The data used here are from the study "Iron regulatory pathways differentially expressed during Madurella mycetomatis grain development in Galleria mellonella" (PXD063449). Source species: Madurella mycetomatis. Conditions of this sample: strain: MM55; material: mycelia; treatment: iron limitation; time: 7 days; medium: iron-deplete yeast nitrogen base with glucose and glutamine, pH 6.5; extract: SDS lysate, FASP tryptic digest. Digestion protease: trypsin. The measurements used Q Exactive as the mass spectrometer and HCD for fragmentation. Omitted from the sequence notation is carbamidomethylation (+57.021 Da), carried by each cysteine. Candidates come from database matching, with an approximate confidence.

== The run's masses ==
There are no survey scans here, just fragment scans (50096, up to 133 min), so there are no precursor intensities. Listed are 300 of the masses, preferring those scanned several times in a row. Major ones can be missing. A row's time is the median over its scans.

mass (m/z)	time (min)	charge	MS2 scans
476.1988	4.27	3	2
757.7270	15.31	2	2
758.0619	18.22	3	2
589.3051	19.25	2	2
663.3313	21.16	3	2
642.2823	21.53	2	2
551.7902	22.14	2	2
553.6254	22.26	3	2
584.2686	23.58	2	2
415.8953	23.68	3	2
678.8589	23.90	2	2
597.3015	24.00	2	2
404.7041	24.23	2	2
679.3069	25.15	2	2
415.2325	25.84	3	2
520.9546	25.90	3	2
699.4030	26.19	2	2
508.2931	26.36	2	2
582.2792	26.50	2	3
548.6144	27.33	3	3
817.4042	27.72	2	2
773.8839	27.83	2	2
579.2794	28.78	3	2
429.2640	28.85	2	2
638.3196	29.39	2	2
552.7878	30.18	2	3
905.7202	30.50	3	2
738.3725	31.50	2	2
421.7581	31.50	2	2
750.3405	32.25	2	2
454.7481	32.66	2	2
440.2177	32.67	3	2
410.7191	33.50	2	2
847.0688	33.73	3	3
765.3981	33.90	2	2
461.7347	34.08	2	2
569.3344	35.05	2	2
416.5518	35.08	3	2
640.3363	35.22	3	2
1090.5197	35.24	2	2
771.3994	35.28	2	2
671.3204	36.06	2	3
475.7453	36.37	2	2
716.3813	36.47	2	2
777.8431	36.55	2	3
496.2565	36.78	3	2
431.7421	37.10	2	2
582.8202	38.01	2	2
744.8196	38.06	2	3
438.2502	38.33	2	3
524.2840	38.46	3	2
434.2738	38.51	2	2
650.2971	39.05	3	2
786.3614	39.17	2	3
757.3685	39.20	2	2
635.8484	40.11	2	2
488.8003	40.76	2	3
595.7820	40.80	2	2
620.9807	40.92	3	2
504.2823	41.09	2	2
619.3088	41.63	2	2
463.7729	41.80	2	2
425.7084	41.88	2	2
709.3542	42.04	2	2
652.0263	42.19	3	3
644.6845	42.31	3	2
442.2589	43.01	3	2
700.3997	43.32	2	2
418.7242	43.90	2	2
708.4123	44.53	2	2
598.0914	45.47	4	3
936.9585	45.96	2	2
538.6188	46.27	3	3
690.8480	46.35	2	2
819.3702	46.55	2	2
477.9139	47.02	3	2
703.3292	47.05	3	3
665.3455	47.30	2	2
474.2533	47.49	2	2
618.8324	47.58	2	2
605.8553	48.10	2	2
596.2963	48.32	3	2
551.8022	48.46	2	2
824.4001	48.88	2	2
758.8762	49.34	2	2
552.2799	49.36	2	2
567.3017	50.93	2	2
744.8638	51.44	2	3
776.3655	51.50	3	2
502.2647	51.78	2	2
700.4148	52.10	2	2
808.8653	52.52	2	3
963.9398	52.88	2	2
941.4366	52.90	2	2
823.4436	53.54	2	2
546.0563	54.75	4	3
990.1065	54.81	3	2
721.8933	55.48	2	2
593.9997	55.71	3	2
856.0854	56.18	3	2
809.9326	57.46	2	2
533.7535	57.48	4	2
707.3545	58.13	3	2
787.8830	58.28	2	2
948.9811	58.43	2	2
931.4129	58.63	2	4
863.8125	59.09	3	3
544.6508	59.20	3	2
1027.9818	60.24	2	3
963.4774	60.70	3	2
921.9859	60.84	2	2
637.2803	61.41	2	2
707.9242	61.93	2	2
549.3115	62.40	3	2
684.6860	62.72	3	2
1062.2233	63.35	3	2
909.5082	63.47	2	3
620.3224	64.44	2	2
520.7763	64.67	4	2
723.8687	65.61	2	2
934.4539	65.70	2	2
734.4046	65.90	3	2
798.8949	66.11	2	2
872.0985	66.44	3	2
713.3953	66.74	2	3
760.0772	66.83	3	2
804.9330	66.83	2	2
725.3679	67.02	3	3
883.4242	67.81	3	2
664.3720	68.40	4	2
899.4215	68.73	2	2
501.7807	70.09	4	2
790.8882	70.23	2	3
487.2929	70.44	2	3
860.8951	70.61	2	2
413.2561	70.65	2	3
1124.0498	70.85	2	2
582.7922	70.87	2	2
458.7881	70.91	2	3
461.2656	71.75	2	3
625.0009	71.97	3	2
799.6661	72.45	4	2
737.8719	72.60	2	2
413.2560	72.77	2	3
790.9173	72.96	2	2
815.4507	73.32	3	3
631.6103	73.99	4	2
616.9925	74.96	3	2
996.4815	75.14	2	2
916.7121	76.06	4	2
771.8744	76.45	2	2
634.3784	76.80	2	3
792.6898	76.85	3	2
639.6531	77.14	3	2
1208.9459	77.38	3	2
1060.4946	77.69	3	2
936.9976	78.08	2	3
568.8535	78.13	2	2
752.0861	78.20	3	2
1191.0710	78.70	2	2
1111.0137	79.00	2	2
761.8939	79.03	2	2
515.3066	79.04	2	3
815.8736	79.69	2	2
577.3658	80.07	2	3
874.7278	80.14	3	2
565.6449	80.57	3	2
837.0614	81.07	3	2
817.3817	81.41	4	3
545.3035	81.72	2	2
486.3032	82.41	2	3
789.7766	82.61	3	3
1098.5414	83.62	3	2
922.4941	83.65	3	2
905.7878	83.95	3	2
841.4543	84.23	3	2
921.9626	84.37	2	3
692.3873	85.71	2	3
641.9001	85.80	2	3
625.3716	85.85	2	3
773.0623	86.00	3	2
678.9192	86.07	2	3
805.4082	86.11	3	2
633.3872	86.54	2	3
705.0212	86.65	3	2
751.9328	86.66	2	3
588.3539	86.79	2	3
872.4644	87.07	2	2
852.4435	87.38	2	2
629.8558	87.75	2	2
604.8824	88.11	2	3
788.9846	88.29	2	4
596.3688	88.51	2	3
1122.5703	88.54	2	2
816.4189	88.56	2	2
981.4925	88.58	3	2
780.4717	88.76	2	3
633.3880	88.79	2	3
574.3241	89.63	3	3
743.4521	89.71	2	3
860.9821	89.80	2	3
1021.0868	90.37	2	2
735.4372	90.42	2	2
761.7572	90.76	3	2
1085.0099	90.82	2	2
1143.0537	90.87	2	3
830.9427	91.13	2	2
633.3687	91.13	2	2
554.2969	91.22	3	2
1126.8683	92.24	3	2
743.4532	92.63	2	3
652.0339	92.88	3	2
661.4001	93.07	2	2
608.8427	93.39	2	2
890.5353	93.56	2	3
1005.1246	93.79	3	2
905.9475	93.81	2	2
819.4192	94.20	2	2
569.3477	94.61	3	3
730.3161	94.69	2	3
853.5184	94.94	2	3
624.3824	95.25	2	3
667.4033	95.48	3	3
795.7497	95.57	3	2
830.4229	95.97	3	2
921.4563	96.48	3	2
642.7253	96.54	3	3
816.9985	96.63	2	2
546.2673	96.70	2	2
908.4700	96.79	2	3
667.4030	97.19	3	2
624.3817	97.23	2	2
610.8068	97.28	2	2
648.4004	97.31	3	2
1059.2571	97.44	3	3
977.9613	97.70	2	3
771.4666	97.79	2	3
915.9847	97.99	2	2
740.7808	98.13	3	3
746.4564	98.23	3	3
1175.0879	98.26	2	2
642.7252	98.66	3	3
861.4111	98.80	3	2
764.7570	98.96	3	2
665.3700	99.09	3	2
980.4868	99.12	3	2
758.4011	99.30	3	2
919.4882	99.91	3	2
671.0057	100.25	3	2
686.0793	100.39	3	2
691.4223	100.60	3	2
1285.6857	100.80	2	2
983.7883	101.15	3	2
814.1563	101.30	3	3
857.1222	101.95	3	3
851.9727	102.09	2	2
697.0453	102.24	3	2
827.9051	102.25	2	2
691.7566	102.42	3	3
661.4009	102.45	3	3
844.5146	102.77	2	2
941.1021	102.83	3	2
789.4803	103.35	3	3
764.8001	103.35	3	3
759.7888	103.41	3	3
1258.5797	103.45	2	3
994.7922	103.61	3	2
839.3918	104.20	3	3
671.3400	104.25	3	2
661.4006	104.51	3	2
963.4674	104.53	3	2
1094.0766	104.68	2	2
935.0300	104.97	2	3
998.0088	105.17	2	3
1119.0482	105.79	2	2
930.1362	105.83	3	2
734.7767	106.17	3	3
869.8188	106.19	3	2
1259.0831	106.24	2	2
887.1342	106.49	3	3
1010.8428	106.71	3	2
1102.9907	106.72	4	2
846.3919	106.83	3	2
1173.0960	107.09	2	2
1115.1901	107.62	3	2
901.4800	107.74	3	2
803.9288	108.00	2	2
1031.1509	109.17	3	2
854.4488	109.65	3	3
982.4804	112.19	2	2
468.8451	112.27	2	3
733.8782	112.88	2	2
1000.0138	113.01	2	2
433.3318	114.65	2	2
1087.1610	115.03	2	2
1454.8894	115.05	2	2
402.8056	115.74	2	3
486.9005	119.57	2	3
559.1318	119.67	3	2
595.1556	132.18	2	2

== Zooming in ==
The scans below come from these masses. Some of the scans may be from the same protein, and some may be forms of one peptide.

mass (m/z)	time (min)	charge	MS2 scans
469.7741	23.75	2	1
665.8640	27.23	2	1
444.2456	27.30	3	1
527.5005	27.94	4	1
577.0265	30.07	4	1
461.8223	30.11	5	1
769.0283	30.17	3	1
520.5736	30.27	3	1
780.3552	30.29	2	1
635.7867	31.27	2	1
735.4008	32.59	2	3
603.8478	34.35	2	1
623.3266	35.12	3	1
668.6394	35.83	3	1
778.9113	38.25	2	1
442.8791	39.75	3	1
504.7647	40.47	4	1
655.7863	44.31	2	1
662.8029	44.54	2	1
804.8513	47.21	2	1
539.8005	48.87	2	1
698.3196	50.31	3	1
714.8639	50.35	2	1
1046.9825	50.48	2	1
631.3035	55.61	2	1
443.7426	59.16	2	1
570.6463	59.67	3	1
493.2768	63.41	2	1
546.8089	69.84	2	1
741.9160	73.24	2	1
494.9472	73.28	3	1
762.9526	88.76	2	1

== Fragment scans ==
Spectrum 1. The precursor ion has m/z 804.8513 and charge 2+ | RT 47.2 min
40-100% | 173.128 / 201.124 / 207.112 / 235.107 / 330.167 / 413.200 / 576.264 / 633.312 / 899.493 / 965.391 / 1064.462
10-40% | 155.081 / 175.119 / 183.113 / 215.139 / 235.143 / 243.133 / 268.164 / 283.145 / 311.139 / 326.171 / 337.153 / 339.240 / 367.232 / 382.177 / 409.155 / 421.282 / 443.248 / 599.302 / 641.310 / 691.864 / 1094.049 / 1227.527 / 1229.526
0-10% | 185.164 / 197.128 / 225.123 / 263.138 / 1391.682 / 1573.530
Peak annotations: 175.12 (y1), 207.11 (a2), 235.11 (b2), 382.18 (b3), 633.31 (y6), 965.39 (y9), 1064.46 (y10), 1227.53 (y11)
Peptide: AYFYVCGDAANMAR
Assignment confidence: 0.90
Alternatives: nothing close
Source protein: NADPH--cytochrome P450 reductase (cprA, A0A175W4I6)

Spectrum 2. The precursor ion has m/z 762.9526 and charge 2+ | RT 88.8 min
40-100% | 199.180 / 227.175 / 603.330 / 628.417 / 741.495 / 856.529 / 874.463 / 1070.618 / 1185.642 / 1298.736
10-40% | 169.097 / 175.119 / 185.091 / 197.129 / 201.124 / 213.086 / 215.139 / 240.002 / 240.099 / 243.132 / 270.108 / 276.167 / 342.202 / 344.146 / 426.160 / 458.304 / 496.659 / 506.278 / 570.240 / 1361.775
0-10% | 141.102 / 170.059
Peak annotations: 175.12 (y1), 199.18 (a2), 227.18 (b2), 342.20 (internal LID), 344.15 (internal IDD), 458.30 (y4), 628.42 (y6), 741.50 (y7), 856.53 (y8), 1070.62 (y10), 1185.64 (y11), 1298.74 (y12)
Peptide: ILIDDVDIGLIGLR
Assignment confidence: 0.99
Alternatives: nothing close
Source protein: ATP-dependent bile acid permease (MMYC01_206531, A0A175VZK4)

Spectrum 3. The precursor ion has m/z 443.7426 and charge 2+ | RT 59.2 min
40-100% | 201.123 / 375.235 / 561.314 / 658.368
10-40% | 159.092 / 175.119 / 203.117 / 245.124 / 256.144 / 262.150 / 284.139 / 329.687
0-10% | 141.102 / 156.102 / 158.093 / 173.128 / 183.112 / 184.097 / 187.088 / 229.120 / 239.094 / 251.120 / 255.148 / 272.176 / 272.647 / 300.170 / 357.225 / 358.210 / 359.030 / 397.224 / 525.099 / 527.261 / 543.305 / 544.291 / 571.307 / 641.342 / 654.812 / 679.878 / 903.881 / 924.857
Peak annotations: 158.09 (y1-NH3), 159.09 (immonium W), 175.12 (y1), 201.12 (a2), 229.12 (b2), 245.12 (y2-NH3), 256.14 (internal PW-CO), 262.15 (y2), 272.18 (internal WL-CO), 272.65 (y4-NH3^2+), 284.14 (internal PW), 300.17 (internal WL), 329.69 (y5^2+), 357.23 (y3-H2O), 358.21 (y3-NH3), 375.24 (y3), 397.22 (internal LPW), 543.31 (y4-H2O), 544.29 (y4-NH3), 561.31 (y4), 641.34 (y5-NH3), 658.37 (y5)
Peptide: DLPWLSR
Assignment confidence: 0.99
Alternatives: nothing close
Source protein: Isopenicillin N synthase (MMYC01_200574, A0A175WGJ3)

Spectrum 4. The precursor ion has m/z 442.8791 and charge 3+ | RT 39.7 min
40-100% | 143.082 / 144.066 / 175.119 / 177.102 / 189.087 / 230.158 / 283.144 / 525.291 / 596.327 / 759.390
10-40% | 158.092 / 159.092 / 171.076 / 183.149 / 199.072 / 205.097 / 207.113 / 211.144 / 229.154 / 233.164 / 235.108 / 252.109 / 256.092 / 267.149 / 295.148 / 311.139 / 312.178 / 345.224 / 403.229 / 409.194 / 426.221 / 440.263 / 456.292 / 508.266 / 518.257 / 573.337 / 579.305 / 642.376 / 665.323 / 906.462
Peak annotations: 158.09 (y1-NH3), 175.12 (y1), 177.10 (internal GF-CO), 189.09 (a2), 199.07 (b2-H2O), 205.10 (internal GF), 207.11 (internal YA-CO), 235.11 (internal YA), 252.11 (internal NH), 256.09 (b3-H2O), 283.14 (internal FY-CO), 295.15 (y2-NH3), 311.14 (internal FY), 312.18 (y2), 409.19 (y3-NH3), 426.22 (y3), 508.27 (y4-NH3), 525.29 (y4), 579.31 (y5-NH3), 596.33 (y5), 759.39 (y6), 906.46 (y7)
Peptide: DTGFFYAVNHR
Assignment confidence: 0.99
Alternatives: nothing close
Source protein: Isopenicillin N synthase (MMYC01_200574, A0A175WGJ3)

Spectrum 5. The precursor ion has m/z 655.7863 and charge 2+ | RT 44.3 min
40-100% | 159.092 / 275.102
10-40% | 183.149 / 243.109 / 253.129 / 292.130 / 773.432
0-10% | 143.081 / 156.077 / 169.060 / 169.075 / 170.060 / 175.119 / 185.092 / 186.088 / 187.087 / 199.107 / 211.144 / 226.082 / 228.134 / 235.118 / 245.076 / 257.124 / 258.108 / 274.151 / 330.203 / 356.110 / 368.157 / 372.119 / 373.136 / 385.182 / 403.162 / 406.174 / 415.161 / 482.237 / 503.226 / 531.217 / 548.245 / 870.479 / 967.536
Peak annotations: 143.08 (b2), 159.09 (immonium W), 257.12 (b3), 292.13 (y2), 368.16 (b4-NH3), 373.14 (internal QED), 385.18 (b4), 406.17 (internal NQY), 531.22 (b5-NH3), 548.25 (b5)
Peptide: AANQYQEDVWS
Assignment confidence: 0.85
Alternatives: nothing close
Source protein: NADPH--cytochrome P450 reductase (cprA, A0A175W4I6)

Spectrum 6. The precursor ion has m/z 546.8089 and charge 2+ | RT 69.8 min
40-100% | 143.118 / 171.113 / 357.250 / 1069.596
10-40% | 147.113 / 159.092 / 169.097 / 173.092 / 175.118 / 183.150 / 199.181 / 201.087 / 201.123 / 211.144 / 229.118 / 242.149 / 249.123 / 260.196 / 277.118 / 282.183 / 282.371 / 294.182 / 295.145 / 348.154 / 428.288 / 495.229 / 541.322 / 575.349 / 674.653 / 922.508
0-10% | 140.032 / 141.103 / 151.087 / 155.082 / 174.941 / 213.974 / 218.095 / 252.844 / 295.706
Peak annotations: 141.10 (internal AP-CO), 143.12 (a2), 147.11 (y1), 169.10 (internal AP), 171.11 (b2), 173.09 (internal AE-CO), 183.15 (internal PL-CO), 201.09 (internal AE), 211.14 (internal PL), 242.15 (b3), 249.12 (internal EF-CO), 260.20 (y2), 277.12 (internal EF), 282.18 (internal APL), 295.15 (internal FF), 348.15 (internal AEF), 357.25 (y3), 428.29 (y4), 575.35 (y5), 922.51 (y8)
Peptide: GLAEFFAPLK
Assignment confidence: 0.99
Alternatives: nothing close
Source protein: 6-hydroxy-D-nicotine oxidase (MMYC01_201516, A0A175WEQ0)

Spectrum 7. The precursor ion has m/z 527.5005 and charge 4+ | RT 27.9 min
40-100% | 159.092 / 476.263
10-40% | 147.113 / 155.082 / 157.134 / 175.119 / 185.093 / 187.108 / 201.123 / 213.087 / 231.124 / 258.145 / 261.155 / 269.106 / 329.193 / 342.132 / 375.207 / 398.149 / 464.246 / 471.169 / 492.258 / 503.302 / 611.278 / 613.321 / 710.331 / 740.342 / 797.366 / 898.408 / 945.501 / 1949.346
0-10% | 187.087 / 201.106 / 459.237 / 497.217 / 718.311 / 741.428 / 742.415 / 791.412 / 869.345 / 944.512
Peak annotations: 155.08 (internal PG), 159.09 (immonium W), 175.12 (y1), 185.09 (internal PD-CO), 213.09 (internal PD), 258.15 (internal EK), 269.11 (b2), 342.13 (internal PDE), 398.15 (b3), 459.24 (y4-NH3), 471.17 (internal PDEE), 476.26 (y4), 492.26 (internal EKHP), 497.22 (b4), 613.32 (y5), 710.33 (b6), 797.37 (y13-NH3^2+)
Peptide: MHEVNVWPDEEKHPGFR
Assignment confidence: 0.99
Alternatives: nothing close
Source protein: Isopenicillin N synthase (MMYC01_200574, A0A175WGJ3)

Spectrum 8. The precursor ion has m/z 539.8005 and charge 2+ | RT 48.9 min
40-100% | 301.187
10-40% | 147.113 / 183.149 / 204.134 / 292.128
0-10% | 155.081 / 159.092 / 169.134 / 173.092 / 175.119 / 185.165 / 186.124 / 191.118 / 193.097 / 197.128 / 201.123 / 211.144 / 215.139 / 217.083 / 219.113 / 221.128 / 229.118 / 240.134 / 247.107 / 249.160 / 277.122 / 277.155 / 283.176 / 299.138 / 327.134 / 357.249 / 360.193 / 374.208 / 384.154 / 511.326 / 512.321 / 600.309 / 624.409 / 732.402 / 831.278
Peak annotations: 147.11 (y1), 155.08 (internal PG), 183.15 (internal LP-CO), 186.12 (y2-H2O), 204.13 (y2), 211.14 (internal LP), 249.16 (internal YL-CO), 277.16 (internal YL), 283.18 (y3-H2O), 292.13 (b3), 299.14 (internal YY-CO), 301.19 (y3), 327.13 (internal YY), 374.21 (internal YLP), 384.15 (internal GYY), 511.33 (y5), 624.41 (y6)
Peptide: AGYYLPIPGK
Assignment confidence: 0.99
Alternatives: nothing close
Source protein: Isopenicillin N synthase (MMYC01_200574, A0A175WGJ3)

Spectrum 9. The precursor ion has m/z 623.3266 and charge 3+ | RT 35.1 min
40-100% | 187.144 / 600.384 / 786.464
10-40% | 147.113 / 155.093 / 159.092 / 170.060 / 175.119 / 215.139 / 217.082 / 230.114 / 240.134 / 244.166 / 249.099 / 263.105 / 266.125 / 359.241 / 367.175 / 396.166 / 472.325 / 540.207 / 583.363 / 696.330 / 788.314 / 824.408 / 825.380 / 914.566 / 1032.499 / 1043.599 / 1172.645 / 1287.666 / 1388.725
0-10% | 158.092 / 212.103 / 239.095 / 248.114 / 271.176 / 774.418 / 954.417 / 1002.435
Peak annotations: 158.09 (y1-NH3), 159.09 (immonium W), 175.12 (y1), 187.14 (internal TI-CO), 212.10 (internal QT-H2O), 215.14 (internal TI), 217.08 (internal TD), 230.11 (internal QT), 248.11 (b2-H2O), 249.10 (b2-NH3), 266.13 (b2), 271.18 (y2-NH3), 359.24 (y3), 367.18 (b3), 472.33 (y4), 583.36 (y5-NH3), 600.38 (y5), 696.33 (b6), 786.46 (y6), 825.38 (b7), 914.57 (y7), 954.42 (b8), 1043.60 (y8), 1172.65 (y9), 1287.67 (y10), 1388.73 (y11)
Peptide: HQTITDEEKWQLAIR
Assignment confidence: 0.99
Alternatives: nothing close
Source protein: Isopenicillin N synthase (MMYC01_200574, A0A175WGJ3)

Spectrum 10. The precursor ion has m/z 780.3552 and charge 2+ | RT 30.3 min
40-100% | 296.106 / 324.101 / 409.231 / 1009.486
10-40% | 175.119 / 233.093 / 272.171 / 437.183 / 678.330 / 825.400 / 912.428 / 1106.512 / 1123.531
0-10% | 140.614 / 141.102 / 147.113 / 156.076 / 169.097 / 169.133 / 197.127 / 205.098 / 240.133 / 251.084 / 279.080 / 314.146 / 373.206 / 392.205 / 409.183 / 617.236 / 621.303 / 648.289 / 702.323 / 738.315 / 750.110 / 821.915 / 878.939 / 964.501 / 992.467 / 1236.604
Peak annotations: 175.12 (y1), 205.10 (internal FG), 272.17 (y2), 296.11 (a2), 324.10 (b2), 392.21 (y3-NH3), 409.18 (a3), 409.23 (y3), 437.18 (b3), 621.30 (y5), 648.29 (b5), 678.33 (y6), 825.40 (y7), 912.43 (y8), 992.47 (y9-NH3), 1009.49 (y9), 1106.51 (y10-NH3), 1123.53 (y10), 1236.60 (y11)
Peptide: CYLNPSFGPDHPR
Assignment confidence: 0.99
Alternatives: nothing close
Source protein: Isopenicillin N synthase (MMYC01_200574, A0A175WGJ3)

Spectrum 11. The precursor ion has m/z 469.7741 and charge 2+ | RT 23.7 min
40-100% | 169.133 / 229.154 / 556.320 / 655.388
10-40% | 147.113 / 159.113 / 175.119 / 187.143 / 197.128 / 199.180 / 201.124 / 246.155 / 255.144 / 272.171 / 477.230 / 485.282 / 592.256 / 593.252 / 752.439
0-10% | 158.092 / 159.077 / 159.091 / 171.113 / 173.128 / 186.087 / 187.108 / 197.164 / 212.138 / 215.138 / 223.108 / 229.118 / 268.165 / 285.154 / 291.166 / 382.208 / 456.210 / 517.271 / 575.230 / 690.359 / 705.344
Peak annotations: 158.09 (y1-NH3), 159.11 (a2), 169.13 (internal VP-CO), 171.11 (internal VA), 175.12 (y1), 186.09 (internal AN), 187.11 (b2), 197.13 (internal VP), 255.14 (y2-NH3), 268.17 (internal PVA), 272.17 (y2), 285.15 (internal VAN), 382.21 (internal PVAN), 485.28 (y4), 556.32 (y5), 655.39 (y6), 752.44 (y7)
Peptide: SVPVANVPR
Assignment confidence: 0.99
Alternatives: nothing close
Source protein: Isopenicillin N synthase (MMYC01_200574, A0A175WGJ3)

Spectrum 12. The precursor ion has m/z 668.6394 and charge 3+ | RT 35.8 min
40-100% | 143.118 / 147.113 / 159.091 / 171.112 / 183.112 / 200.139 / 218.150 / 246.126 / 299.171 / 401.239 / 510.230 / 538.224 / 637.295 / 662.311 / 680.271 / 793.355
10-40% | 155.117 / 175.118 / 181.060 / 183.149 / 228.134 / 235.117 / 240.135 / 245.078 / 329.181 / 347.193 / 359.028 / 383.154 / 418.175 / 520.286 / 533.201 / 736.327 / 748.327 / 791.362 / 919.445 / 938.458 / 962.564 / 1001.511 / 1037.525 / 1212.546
Peak annotations: 147.11 (y1), 159.09 (immonium W), 200.14 (y2-H2O), 218.15 (y2), 329.18 (y3-H2O), 347.19 (y3), 418.18 (b3), 533.20 (b4), 662.31 (y5), 680.27 (b5), 791.36 (y6), 793.36 (b6), 919.45 (y7)
Peptide: CKEDFLYEKEWEEAK
Assignment confidence: 0.99
Alternatives: nothing close
Source protein: NADPH--cytochrome P450 reductase (cprA, A0A175W4I6)

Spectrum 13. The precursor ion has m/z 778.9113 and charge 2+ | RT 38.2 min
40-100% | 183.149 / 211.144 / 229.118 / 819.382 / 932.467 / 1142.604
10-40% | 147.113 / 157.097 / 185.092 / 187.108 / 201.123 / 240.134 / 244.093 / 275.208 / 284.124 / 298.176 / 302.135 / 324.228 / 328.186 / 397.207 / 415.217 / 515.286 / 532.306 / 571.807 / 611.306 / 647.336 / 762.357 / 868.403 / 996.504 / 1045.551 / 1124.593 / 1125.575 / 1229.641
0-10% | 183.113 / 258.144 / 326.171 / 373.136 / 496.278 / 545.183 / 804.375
Peak annotations: 147.11 (y1), 157.10 (internal SP-CO), 183.15 (internal PL-CO), 185.09 (internal SP), 187.11 (internal VS), 201.12 (a2), 211.14 (internal PL), 229.12 (b2), 240.13 (internal EK-H2O), 244.09 (internal DQ), 258.14 (internal EK), 275.21 (y2), 284.12 (internal DVS-H2O), 298.18 (internal SPL), 302.14 (internal DVS), 324.23 (internal PLL), 328.19 (b3), 373.14 (internal DQE), 397.21 (b4-H2O), 415.22 (b4), 496.28 (internal PLLGD), 515.29 (y4-NH3), 532.31 (y4), 571.81 (y10^2+), 611.31 (internal PLLGDD), 647.34 (y5), 762.36 (y6), 819.38 (y7), 932.47 (y8), 1045.55 (y9), 1124.59 (y10-H2O), 1125.58 (y10-NH3), 1142.60 (y10), 1229.64 (y11)
Peptide: IDVSPLLGDDQEKK
Assignment confidence: 0.99
Alternatives: nothing close
Source protein: Isopenicillin N synthase (MMYC01_200574, A0A175WGJ3)

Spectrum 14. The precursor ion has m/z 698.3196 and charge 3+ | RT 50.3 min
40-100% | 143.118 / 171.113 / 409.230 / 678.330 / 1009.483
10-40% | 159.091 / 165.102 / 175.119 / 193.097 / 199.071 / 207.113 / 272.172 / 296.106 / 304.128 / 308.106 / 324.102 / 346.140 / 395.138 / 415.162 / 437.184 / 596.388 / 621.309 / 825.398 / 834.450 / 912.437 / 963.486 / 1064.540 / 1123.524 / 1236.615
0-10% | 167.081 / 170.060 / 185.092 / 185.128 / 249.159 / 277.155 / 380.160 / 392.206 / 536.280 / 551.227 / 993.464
Relative to scan 10, this peptide measures about 533.24 Da heavier. The peaks in common include that scan's y3, y5, y6, y7, y8, y9, y10 and y11.
Peak annotations: 143.12 (a2), 167.08 (internal PS-H2O), 171.11 (b2), 175.12 (y1), 185.09 (internal PS), 249.16 (internal YL-CO), 272.17 (y2), 277.16 (internal YL), 296.11 (internal CY-CO), 308.11 (internal FC), 324.10 (internal CY), 392.21 (y3-NH3), 395.14 (internal SFC), 409.23 (y3), 437.18 (internal CYL), 551.23 (internal CYLN), 621.31 (y5), 678.33 (y6), 825.40 (y7), 912.44 (y8), 1009.48 (y9), 1123.52 (y10), 1236.62 (y11)
Peptide: AVESFCYLNPSFGPDHPR
Assignment confidence: 0.99
Alternatives: nothing close
Source protein: Isopenicillin N synthase (MMYC01_200574, A0A175WGJ3)

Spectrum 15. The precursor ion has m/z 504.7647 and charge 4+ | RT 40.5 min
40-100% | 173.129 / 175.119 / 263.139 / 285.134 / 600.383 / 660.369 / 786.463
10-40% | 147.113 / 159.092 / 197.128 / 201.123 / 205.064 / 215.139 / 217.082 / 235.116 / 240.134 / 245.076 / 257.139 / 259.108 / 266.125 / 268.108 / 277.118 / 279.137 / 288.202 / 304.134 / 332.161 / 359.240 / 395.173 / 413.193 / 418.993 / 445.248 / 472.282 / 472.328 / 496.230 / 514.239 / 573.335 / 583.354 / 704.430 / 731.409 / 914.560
Peak annotations: 159.09 (immonium W), 175.12 (y1), 197.13 (internal TI-H2O), 215.14 (internal TI), 217.08 (internal TD), 245.08 (internal DE), 257.14 (a2), 266.13 (internal HQ), 285.13 (b2), 288.20 (y2), 359.24 (y3), 413.19 (b3), 472.33 (y4), 496.23 (b4-H2O), 514.24 (b4), 583.35 (y5-NH3), 600.38 (y5), 786.46 (y6), 914.56 (y7)
Peptide: FHQTITDEEKWQLAIR at M+1
Assignment confidence: 0.99
Alternatives: nothing close
Source protein: Isopenicillin N synthase (MMYC01_200574, A0A175WGJ3)

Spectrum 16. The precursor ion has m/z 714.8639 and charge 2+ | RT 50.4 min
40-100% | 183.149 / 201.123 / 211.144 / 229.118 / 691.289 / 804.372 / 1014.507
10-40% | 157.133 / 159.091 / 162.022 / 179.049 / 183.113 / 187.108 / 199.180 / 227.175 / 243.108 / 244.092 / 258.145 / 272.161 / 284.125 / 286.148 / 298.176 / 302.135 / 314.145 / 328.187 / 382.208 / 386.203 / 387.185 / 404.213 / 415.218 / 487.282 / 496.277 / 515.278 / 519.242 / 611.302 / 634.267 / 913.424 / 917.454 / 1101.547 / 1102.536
Against scan 13, the neutral mass is about 128.09 Da lighter. Shared peaks include that scan's b2, b3 and b4. Shifted by that mass: scan 13's y4 to 404.21 (y3 here), y5 to 519.24 (y4 here), y6 to 634.27 (y5 here), y7 to 691.29 (y6 here), y8 to 804.37 (y7 here).
Peak annotations: 183.15 (internal PL-CO), 187.11 (internal VS), 199.18 (internal LL-CO), 201.12 (a2), 211.14 (internal PL), 227.18 (internal LL), 229.12 (b2), 244.09 (internal DQ), 258.15 (y2-H2O), 284.13 (internal DVS-H2O), 298.18 (internal SPL), 302.14 (internal DVS), 328.19 (b3), 386.20 (y3-H2O), 387.19 (y3-NH3), 404.21 (y3), 415.22 (b4), 496.28 (internal PLLGD), 519.24 (y4), 611.30 (internal PLLGDD), 634.27 (y5), 691.29 (y6), 804.37 (y7), 917.45 (y8), 1014.51 (y9), 1101.55 (y10)
Peptide: IDVSPLLGDDQEK
Assignment confidence: 0.99
Alternatives: nothing close
Source protein: Isopenicillin N synthase (MMYC01_200574, A0A175WGJ3)

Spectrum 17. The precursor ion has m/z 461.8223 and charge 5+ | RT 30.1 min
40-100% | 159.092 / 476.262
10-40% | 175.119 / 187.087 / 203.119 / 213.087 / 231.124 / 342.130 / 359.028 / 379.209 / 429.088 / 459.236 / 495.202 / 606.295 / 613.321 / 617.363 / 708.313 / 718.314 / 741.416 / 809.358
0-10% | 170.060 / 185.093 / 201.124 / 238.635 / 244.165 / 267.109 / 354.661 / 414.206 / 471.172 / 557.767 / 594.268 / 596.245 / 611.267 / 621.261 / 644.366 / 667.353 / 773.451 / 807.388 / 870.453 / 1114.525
Against scan 7, this peptide measures about 198.10 Da heavier. Recurring here: that scan's y1, y4 and y5. Shifted by that mass: that scan's b3 to 596.25 (b5 here).
Peak annotations: 159.09 (immonium W), 175.12 (y1), 185.09 (internal PD-CO), 213.09 (internal PD), 238.64 (y4^2+), 267.11 (internal HE), 342.13 (internal PDE), 379.21 (y3), 459.24 (y4-NH3), 471.17 (internal PDEE), 476.26 (y4), 495.20 (internal PMHE), 557.77 (y9^2+), 594.27 (internal PMHEV), 596.25 (b5), 606.30 (y10^2+), 613.32 (y5), 708.31 (internal PMHEVN), 718.31 (b12^2+), 741.42 (y6), 809.36 (b7), 870.45 (y7), 1114.53 (y9)
Peptide: TPMHEVNVWPDEEKHPGFR
Assignment confidence: 0.99
Alternatives: nothing close
Source protein: Isopenicillin N synthase (MMYC01_200574, A0A175WGJ3)

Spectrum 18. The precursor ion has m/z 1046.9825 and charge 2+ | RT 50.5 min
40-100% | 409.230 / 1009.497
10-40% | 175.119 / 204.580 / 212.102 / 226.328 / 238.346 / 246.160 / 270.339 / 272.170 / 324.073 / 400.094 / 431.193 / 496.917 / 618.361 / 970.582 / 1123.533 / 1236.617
Same neutral mass as scan 14, at another charge and at about the same time. Recurring here: scan 14's y1, y2, y3, y9, y10 and y11.
Peak annotations: 175.12 (y1), 212.10 (internal NP), 272.17 (y2), 409.23 (y3), 1009.50 (y9), 1123.53 (y10), 1236.62 (y11)
Peptide: AVESFCYLNPSFGPDHPR
Assignment confidence: 0.90
Alternatives: nothing close
Source protein: Isopenicillin N synthase (MMYC01_200574, A0A175WGJ3)

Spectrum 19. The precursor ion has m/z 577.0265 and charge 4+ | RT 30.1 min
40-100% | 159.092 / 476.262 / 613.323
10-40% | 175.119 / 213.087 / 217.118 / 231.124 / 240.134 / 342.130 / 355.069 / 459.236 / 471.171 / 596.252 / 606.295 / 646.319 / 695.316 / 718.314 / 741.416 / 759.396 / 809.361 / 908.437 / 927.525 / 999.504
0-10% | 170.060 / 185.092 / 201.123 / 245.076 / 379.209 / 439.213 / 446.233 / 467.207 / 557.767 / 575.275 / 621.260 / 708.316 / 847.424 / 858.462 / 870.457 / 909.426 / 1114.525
Same neutral mass as scan 17, at another charge and at about the same time. Recurring here: that scan's y3, y4, y5, y6, y7, y9, y9^2+ and y10^2+.
Peak annotations: 159.09 (immonium W), 175.12 (y1), 185.09 (internal PD-CO), 213.09 (internal PD), 245.08 (internal DE), 342.13 (internal PDE), 379.21 (y3), 439.21 (a4), 459.24 (y4-NH3), 467.21 (b4), 471.17 (internal PDEE), 476.26 (y4), 557.77 (y9^2+), 596.25 (b5), 606.30 (y10^2+), 613.32 (y5), 695.32 (b6), 708.32 (internal PMHEVN), 718.31 (b12^2+), 741.42 (y6), 809.36 (b7), 870.46 (y7), 908.44 (b8), 999.50 (y8), 1114.53 (y9)
Peptide: TPMHEVNVWPDEEKHPGFR
Assignment confidence: 0.99
Alternatives: nothing close
Source protein: Isopenicillin N synthase (MMYC01_200574, A0A175WGJ3)

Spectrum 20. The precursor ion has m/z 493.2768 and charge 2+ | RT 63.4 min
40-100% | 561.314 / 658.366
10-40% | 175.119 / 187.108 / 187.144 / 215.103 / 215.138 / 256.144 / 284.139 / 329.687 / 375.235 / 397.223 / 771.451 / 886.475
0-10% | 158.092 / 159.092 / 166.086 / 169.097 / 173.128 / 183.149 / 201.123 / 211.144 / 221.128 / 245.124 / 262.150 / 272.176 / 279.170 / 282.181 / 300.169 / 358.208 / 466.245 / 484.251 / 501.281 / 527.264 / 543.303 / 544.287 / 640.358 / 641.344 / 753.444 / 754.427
Relative to scan 3, this peptide measures about 99.07 Da heavier. Recurring here: that scan's y1, y2, y3, y4, y5 and y5^2+.
Peak annotations: 158.09 (y1-NH3), 159.09 (immonium W), 173.13 (internal LS-CO), 175.12 (y1), 183.15 (internal LP-CO), 187.11 (a2), 201.12 (internal LS), 211.14 (internal LP), 215.10 (b2), 245.12 (y2-NH3), 256.14 (internal PW-CO), 262.15 (y2), 272.18 (internal WL-CO), 284.14 (internal PW), 300.17 (internal WL), 329.69 (y5^2+), 358.21 (y3-NH3), 375.24 (y3), 397.22 (internal LPW), 543.30 (y4-H2O), 544.29 (y4-NH3), 561.31 (y4), 640.36 (y5-H2O), 641.34 (y5-NH3), 658.37 (y5), 753.44 (y6-H2O), 754.43 (y6-NH3), 771.45 (y6), 886.48 (y7)
Peptide: VDLPWLSR
Assignment confidence: 0.99
Alternatives: nothing close
Source protein: Isopenicillin N synthase (MMYC01_200574, A0A175WGJ3)

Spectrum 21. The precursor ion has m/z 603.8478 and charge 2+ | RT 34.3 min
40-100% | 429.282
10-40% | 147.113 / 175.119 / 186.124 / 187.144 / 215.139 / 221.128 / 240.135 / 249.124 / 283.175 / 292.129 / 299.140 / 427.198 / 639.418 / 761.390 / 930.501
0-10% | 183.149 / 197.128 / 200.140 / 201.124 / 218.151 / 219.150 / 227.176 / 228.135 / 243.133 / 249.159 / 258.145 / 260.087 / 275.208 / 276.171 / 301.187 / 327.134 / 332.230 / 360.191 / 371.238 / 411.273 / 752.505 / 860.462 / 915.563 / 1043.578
Against scan 8, the neutral mass is about 128.09 Da heavier. Shared peaks include scan 8's b3 and y1. Moved by the same mass: that scan's y2 to 332.23 (y3 here), y3 to 429.28 (y4 here), y5 to 639.42 (y6 here), y6 to 752.51 (y7 here).
Peak annotations: 147.11 (y1), 275.21 (y2), 283.18 (internal PGK), 292.13 (b3), 332.23 (y3), 411.27 (y4-H2O), 429.28 (y4), 639.42 (y6), 752.51 (y7), 915.56 (y8)
Peptide: AGYYLPIPGKK
Assignment confidence: 0.99
Alternatives: nothing close
Source protein: Isopenicillin N synthase (MMYC01_200574, A0A175WGJ3)

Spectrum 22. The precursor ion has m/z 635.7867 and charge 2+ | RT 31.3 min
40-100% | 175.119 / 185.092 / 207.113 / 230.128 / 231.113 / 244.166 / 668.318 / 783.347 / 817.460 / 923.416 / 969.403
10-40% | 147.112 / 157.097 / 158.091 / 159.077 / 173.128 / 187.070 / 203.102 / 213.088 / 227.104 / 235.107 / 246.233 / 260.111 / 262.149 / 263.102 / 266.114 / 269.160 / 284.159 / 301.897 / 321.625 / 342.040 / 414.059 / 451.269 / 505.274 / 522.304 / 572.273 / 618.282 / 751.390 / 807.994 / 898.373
Peak annotations: 158.09 (y1-NH3), 175.12 (y1), 185.09 (b2-H2O), 203.10 (b2), 284.16 (b3-H2O), 668.32 (y6), 783.35 (y7), 898.37 (y8), 969.40 (y9)
Peptide: TTVADDGSMAFR
Assignment confidence: 0.90
Alternatives: nothing close
Source protein: ATP-dependent bile acid permease (MMYC01_206531, A0A175VZK4)

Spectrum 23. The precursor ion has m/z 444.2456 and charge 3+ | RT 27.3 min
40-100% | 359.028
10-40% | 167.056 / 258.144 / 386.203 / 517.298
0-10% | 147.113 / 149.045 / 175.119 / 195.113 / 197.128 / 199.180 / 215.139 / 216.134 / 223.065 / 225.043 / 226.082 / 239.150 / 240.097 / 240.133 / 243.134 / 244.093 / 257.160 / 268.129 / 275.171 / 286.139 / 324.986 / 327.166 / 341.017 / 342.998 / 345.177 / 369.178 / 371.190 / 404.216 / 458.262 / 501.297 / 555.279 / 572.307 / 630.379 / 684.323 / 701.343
Peak annotations: 147.11 (y1), 216.13 (b2), 257.16 (y2-H2O), 258.14 (y2-NH3), 275.17 (y2), 327.17 (b3-H2O), 345.18 (b3), 371.19 (internal LEQ), 386.20 (y3-H2O), 404.22 (y3), 458.26 (b4), 517.30 (y4), 555.28 (b5-NH3), 572.31 (b5), 630.38 (y5), 684.32 (b6-NH3), 701.34 (b6)
Peptide: SKEINELLEQK
Assignment confidence: 0.99
Alternatives: nothing close
Source protein: NADPH--cytochrome P450 reductase (cprA, A0A175W4I6)

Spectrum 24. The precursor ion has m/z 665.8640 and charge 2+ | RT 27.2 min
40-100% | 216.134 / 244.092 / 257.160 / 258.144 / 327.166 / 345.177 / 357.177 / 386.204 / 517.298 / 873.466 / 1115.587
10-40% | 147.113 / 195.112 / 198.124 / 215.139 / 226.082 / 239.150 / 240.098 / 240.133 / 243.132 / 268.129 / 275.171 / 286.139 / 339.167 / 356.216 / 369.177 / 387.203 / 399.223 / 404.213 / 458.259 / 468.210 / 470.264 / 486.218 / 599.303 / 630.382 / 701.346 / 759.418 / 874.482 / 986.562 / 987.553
Same neutral mass as scan 23, in a different charge state and at about the same time. Recurring here: scan 23's b3, b4, b6, y1, y2, y3, y4 and y5.
Peak annotations: 147.11 (y1), 198.12 (b2-H2O), 215.14 (internal EI-CO), 216.13 (b2), 226.08 (internal NE-H2O), 243.13 (internal EI), 244.09 (internal NE), 257.16 (y2-H2O), 258.14 (y2-NH3), 275.17 (y2), 327.17 (b3-H2O), 339.17 (internal EIN-H2O), 345.18 (b3), 356.22 (internal ELL), 357.18 (internal EIN), 386.20 (y3-H2O), 404.21 (y3), 458.26 (b4), 470.26 (internal INEL), 486.22 (internal EINE), 517.30 (y4), 630.38 (y5), 701.35 (b6), 759.42 (y6), 873.47 (y7), 1115.59 (y9)
Peptide: SKEINELLEQK
Assignment confidence: 0.99
Alternatives: nothing close
Source protein: NADPH--cytochrome P450 reductase (cprA, A0A175W4I6)

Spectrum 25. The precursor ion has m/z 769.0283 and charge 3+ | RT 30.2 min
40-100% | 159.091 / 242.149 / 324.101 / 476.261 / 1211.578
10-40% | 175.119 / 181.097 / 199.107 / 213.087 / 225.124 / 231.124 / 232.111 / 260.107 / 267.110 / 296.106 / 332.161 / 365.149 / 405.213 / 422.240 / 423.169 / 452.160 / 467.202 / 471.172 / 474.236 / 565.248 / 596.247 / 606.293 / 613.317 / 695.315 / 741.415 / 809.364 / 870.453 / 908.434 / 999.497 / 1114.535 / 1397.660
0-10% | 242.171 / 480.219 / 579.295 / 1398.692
Same neutral mass as scan 17, in a different charge state and at about the same time. Recurring here: scan 17's b7, y1, y4, y5, y6, y7, y9 and y10^2+.
Peak annotations: 159.09 (immonium W), 175.12 (y1), 181.10 (b2-H2O), 199.11 (b2), 213.09 (internal PD), 267.11 (internal HE), 467.20 (b4), 471.17 (internal PDEE), 476.26 (y4), 480.22 (internal HEVN), 596.25 (b5), 606.29 (y10^2+), 613.32 (y5), 695.32 (b6), 741.42 (y6), 809.36 (b7), 870.45 (y7), 908.43 (b8), 999.50 (y8), 1114.54 (y9), 1211.58 (y10), 1397.66 (y11)
Peptide: TPMHEVNVWPDEEKHPGFR
Assignment confidence: 0.99
Alternatives: nothing close
Source protein: Isopenicillin N synthase (MMYC01_200574, A0A175WGJ3)

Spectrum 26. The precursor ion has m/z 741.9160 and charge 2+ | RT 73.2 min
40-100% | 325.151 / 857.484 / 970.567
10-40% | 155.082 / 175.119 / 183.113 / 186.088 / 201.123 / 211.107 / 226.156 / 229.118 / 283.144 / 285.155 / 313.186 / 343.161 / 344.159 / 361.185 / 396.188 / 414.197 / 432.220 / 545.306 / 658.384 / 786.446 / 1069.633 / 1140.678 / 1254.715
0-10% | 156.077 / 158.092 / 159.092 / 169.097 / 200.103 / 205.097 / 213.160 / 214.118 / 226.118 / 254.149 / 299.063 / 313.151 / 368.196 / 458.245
Peak annotations: 158.09 (y1-NH3), 175.12 (y1), 186.09 (internal NA), 200.10 (internal AQ), 201.12 (a2), 211.11 (b2-H2O), 213.16 (internal VL), 214.12 (internal VN), 229.12 (b2), 285.16 (internal VNA), 313.19 (internal LAQ), 325.15 (b3-H2O), 343.16 (b3), 344.16 (y3-NH3), 361.19 (y3), 396.19 (b4-H2O), 414.20 (b4), 432.22 (y4), 545.31 (y5), 658.38 (y6), 786.45 (y7), 857.48 (y8), 970.57 (y9), 1069.63 (y10), 1140.68 (y11), 1254.72 (y12)
Peptide: EVNAVLAQILAGER
Assignment confidence: 0.99
Alternatives: nothing close
Source protein: NADPH--cytochrome P450 reductase (cprA, A0A175W4I6)

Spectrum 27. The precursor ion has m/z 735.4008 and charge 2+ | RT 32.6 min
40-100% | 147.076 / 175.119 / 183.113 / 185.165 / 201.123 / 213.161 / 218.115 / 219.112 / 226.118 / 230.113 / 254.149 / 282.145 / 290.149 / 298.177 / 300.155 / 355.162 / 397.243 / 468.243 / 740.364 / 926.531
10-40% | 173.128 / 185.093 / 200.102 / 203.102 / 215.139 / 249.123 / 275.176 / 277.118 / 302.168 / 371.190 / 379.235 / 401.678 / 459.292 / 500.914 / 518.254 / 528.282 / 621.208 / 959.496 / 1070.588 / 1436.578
Peak annotations: 173.13 (a2), 183.11 (b2-H2O), 200.10 (internal AAG), 201.12 (b2), 254.15 (b3-H2O), 355.16 (internal PQE), 371.19 (internal QEL), 459.29 (y5), 468.24 (internal PQEL), 926.53 (y9), 1070.59 (y11)
Peptide: VTAQGSPQELIAAGK
Assignment confidence: 0.90
Alternatives: nothing close
Source protein: ATP-dependent bile acid permease (MMYC01_206531, A0A175VZK4)

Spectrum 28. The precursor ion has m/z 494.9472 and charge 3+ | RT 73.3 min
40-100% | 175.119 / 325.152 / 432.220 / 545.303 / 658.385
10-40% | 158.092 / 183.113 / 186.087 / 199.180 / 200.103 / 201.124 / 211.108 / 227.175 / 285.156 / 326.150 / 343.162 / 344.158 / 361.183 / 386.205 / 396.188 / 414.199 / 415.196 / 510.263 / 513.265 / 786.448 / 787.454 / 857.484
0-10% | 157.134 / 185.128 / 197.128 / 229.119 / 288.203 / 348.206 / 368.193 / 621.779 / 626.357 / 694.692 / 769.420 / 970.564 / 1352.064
The same neutral mass as scan 26, in a different charge state and at about the same time. Shared peaks include that scan's y1, y3, y4, y5, y6, y7, y8 and y9.
Peak annotations: 157.13 (internal LA-CO), 158.09 (y1-NH3), 175.12 (y1), 185.13 (internal LA), 186.09 (internal NA), 199.18 (internal IL-CO), 200.10 (internal AQ), 201.12 (a2), 211.11 (b2-H2O), 227.18 (internal IL), 229.12 (b2), 285.16 (internal VNA), 325.15 (b3-H2O), 343.16 (b3), 344.16 (y3-NH3), 361.18 (y3), 386.21 (a4), 396.19 (b4-H2O), 414.20 (b4), 415.20 (y4-NH3), 432.22 (y4), 513.27 (b5), 545.30 (y5), 626.36 (b6), 658.39 (y6), 769.42 (y7-NH3), 786.45 (y7), 857.48 (y8), 970.56 (y9)
Peptide: EVNAVLAQILAGER
Assignment confidence: 0.99
Alternatives: nothing close
Source protein: NADPH--cytochrome P450 reductase (cprA, A0A175W4I6)

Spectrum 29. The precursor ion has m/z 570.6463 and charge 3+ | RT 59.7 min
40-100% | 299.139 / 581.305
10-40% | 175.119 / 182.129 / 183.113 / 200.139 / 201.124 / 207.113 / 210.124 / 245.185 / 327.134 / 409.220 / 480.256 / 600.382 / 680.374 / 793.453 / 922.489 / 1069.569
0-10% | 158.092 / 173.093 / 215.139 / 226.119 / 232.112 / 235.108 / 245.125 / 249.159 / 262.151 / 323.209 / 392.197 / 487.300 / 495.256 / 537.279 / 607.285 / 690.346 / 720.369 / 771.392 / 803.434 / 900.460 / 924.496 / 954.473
Peak annotations: 158.09 (y1-NH3), 173.09 (internal TA), 175.12 (y1), 183.11 (internal VT-H2O), 200.14 (a2), 201.12 (internal VT), 207.11 (internal FS-CO), 210.12 (b2-H2O), 235.11 (internal FS), 245.13 (y2-NH3), 262.15 (y2), 323.21 (b3-H2O), 392.20 (y3-NH3), 409.22 (y3), 480.26 (y4), 495.26 (b5-H2O), 581.31 (y5), 680.37 (y6), 793.45 (y7), 1069.57 (y9)
Peptide: QVLGDKFELVTAFSR
Assignment confidence: 0.99
Alternatives: nothing close
Source protein: NADPH--cytochrome P450 reductase (cprA, A0A175W4I6)

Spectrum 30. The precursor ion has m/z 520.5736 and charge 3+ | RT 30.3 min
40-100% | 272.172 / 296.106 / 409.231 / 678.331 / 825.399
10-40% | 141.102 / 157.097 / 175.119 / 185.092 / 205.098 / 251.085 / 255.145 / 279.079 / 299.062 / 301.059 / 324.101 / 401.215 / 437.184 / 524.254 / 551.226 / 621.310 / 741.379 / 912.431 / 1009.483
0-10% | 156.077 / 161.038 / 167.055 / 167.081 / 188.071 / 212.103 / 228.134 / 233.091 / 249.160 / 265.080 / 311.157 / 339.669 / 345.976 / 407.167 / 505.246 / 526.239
The same neutral mass as scan 10, at another charge and at about the same time. Shared peaks include that scan's y1, y2, y3, y5, y6, y7, y8 and y9.
Peak annotations: 157.10 (internal PS-CO), 167.08 (internal PS-H2O), 175.12 (y1), 185.09 (internal PS), 205.10 (internal FG), 212.10 (internal NP), 228.13 (internal LN), 255.15 (y2-NH3), 272.17 (y2), 296.11 (a2), 311.16 (y5^2+), 324.10 (b2), 339.67 (y6^2+), 407.17 (internal GPDH), 409.23 (y3), 437.18 (b3), 505.25 (y9^2+), 524.25 (y4), 551.23 (b4), 621.31 (y5), 678.33 (y6), 825.40 (y7), 912.43 (y8), 1009.48 (y9)
Peptide: CYLNPSFGPDHPR
Assignment confidence: 0.99
Alternatives: nothing close
Source protein: Isopenicillin N synthase (MMYC01_200574, A0A175WGJ3)

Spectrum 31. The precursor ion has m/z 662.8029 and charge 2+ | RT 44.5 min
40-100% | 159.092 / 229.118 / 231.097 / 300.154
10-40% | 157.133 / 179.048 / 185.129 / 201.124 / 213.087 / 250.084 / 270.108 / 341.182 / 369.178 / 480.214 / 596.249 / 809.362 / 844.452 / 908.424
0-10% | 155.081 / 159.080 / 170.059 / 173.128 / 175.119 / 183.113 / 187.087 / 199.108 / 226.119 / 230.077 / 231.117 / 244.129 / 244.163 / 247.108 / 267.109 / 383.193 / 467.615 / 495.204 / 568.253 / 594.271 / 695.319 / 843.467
Against scan 25, this peptide measures about 980.47 Da lighter. The peaks in common include that scan's b2, b5, b6, b7 and b8.
Peak annotations: 159.09 (immonium W), 199.11 (b2), 213.09 (y2-H2O), 231.10 (y2), 495.20 (internal PMHE), 568.25 (a5), 594.27 (internal PMHEV), 596.25 (b5), 695.32 (b6), 809.36 (b7), 908.42 (b8)
Peptide: TPMHEVNVWPD
Assignment confidence: 0.99
Alternatives: nothing close
Source protein: Isopenicillin N synthase (MMYC01_200574, A0A175WGJ3)

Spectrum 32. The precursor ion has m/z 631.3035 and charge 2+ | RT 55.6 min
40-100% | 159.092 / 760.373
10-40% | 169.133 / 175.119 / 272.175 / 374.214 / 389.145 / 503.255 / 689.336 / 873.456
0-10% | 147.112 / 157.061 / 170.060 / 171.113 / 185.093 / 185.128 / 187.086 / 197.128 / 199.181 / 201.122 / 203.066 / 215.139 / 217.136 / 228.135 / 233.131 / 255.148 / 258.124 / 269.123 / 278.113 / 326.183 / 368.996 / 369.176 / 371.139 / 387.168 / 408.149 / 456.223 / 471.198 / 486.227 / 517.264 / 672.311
Peak annotations: 159.09 (immonium W), 175.12 (y1), 185.13 (internal LA), 203.07 (b2), 258.12 (internal AW), 371.14 (b3-H2O), 374.21 (y3), 387.17 (internal AWE), 389.15 (b3), 486.23 (y4-NH3), 503.26 (y4), 672.31 (y5-NH3), 689.34 (y5), 760.37 (y6), 873.46 (y7)
Peptide: SDWLAWEAQR
Assignment confidence: 0.99
Alternatives: nothing close
Source protein: ER membrane protein complex subunit 4 (MMYC01_205685, A0A175W565)

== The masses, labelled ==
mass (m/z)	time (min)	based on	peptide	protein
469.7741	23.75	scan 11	SVPVANVPR	Isopenicillin N synthase (A0A175WGJ3)
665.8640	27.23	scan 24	SKEINELLEQK	cprA
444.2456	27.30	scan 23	SKEINELLEQK	cprA
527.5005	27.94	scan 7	MHEVNVWPDEEKHPGFR	Isopenicillin N synthase (A0A175WGJ3)
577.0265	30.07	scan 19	TPMHEVNVWPDEEKHPGFR	Isopenicillin N synthase (A0A175WGJ3)
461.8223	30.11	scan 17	TPMHEVNVWPDEEKHPGFR	Isopenicillin N synthase (A0A175WGJ3)
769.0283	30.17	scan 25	TPMHEVNVWPDEEKHPGFR	Isopenicillin N synthase (A0A175WGJ3)
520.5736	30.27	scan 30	CYLNPSFGPDHPR	Isopenicillin N synthase (A0A175WGJ3)
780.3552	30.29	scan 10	CYLNPSFGPDHPR	Isopenicillin N synthase (A0A175WGJ3)
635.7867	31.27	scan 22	TTVADDGSMAFR	ATP-dependent bile acid permease (A0A175VZK4)
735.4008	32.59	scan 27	VTAQGSPQELIAAGK	ATP-dependent bile acid permease (A0A175VZK4)
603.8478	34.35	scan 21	AGYYLPIPGKK	Isopenicillin N synthase (A0A175WGJ3)
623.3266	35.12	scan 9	HQTITDEEKWQLAIR	Isopenicillin N synthase (A0A175WGJ3)
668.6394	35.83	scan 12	CKEDFLYEKEWEEAK	cprA
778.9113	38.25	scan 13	IDVSPLLGDDQEKK	Isopenicillin N synthase (A0A175WGJ3)
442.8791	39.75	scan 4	DTGFFYAVNHR	Isopenicillin N synthase (A0A175WGJ3)
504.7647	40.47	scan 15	FHQTITDEEKWQLAIR at M+1	Isopenicillin N synthase (A0A175WGJ3)
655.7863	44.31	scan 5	AANQYQEDVWS	cprA
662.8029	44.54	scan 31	TPMHEVNVWPD	Isopenicillin N synthase (A0A175WGJ3)
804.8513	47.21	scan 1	AYFYVCGDAANMAR	cprA
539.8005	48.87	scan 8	AGYYLPIPGK	Isopenicillin N synthase (A0A175WGJ3)
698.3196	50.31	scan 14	AVESFCYLNPSFGPDHPR	Isopenicillin N synthase (A0A175WGJ3)
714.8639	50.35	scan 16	IDVSPLLGDDQEK	Isopenicillin N synthase (A0A175WGJ3)
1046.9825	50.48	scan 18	AVESFCYLNPSFGPDHPR	Isopenicillin N synthase (A0A175WGJ3)
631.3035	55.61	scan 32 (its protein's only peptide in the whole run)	SDWLAWEAQR	ER membrane protein complex subunit 4 (A0A175W565) (rests on one peptide)
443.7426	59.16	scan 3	DLPWLSR	Isopenicillin N synthase (A0A175WGJ3)
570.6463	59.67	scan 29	QVLGDKFELVTAFSR	cprA
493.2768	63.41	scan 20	VDLPWLSR	Isopenicillin N synthase (A0A175WGJ3)
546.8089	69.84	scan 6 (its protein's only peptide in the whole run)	GLAEFFAPLK	6-hydroxy-D-nicotine oxidase (A0A175WEQ0) (rests on one peptide)
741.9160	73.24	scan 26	EVNAVLAQILAGER	cprA
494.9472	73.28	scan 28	EVNAVLAQILAGER	cprA
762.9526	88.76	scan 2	ILIDDVDIGLIGLR	ATP-dependent bile acid permease (A0A175VZK4)

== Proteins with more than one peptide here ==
- Scans 1, 5, 12, 23, 24, 26, 28 and 29: 6 peptides of NADPH--cytochrome P450 reductase (cprA, A0A175W4I6). These scans cover residues 583-612, 628-666 and 682-692 of its 692 residues.
- Scans 2, 22 and 27: 3 peptides of ATP-dependent bile acid permease (MMYC01_206531, A0A175VZK4). These scans cover residues 716-727, 930-944 and 1451-1464 of its 1698 residues.
- Scans 3, 4, 7, 8, 9, 10, 11, 13, 14, 15, 16, 17, 18, 19, 20, 21, 25, 30 and 31: 15 peptides of Isopenicillin N synthase (MMYC01_200574, A0A175WGJ3). These scans cover residues 3-25, 38-56, 61-76, 88-116 and 121-139 of its 339 residues.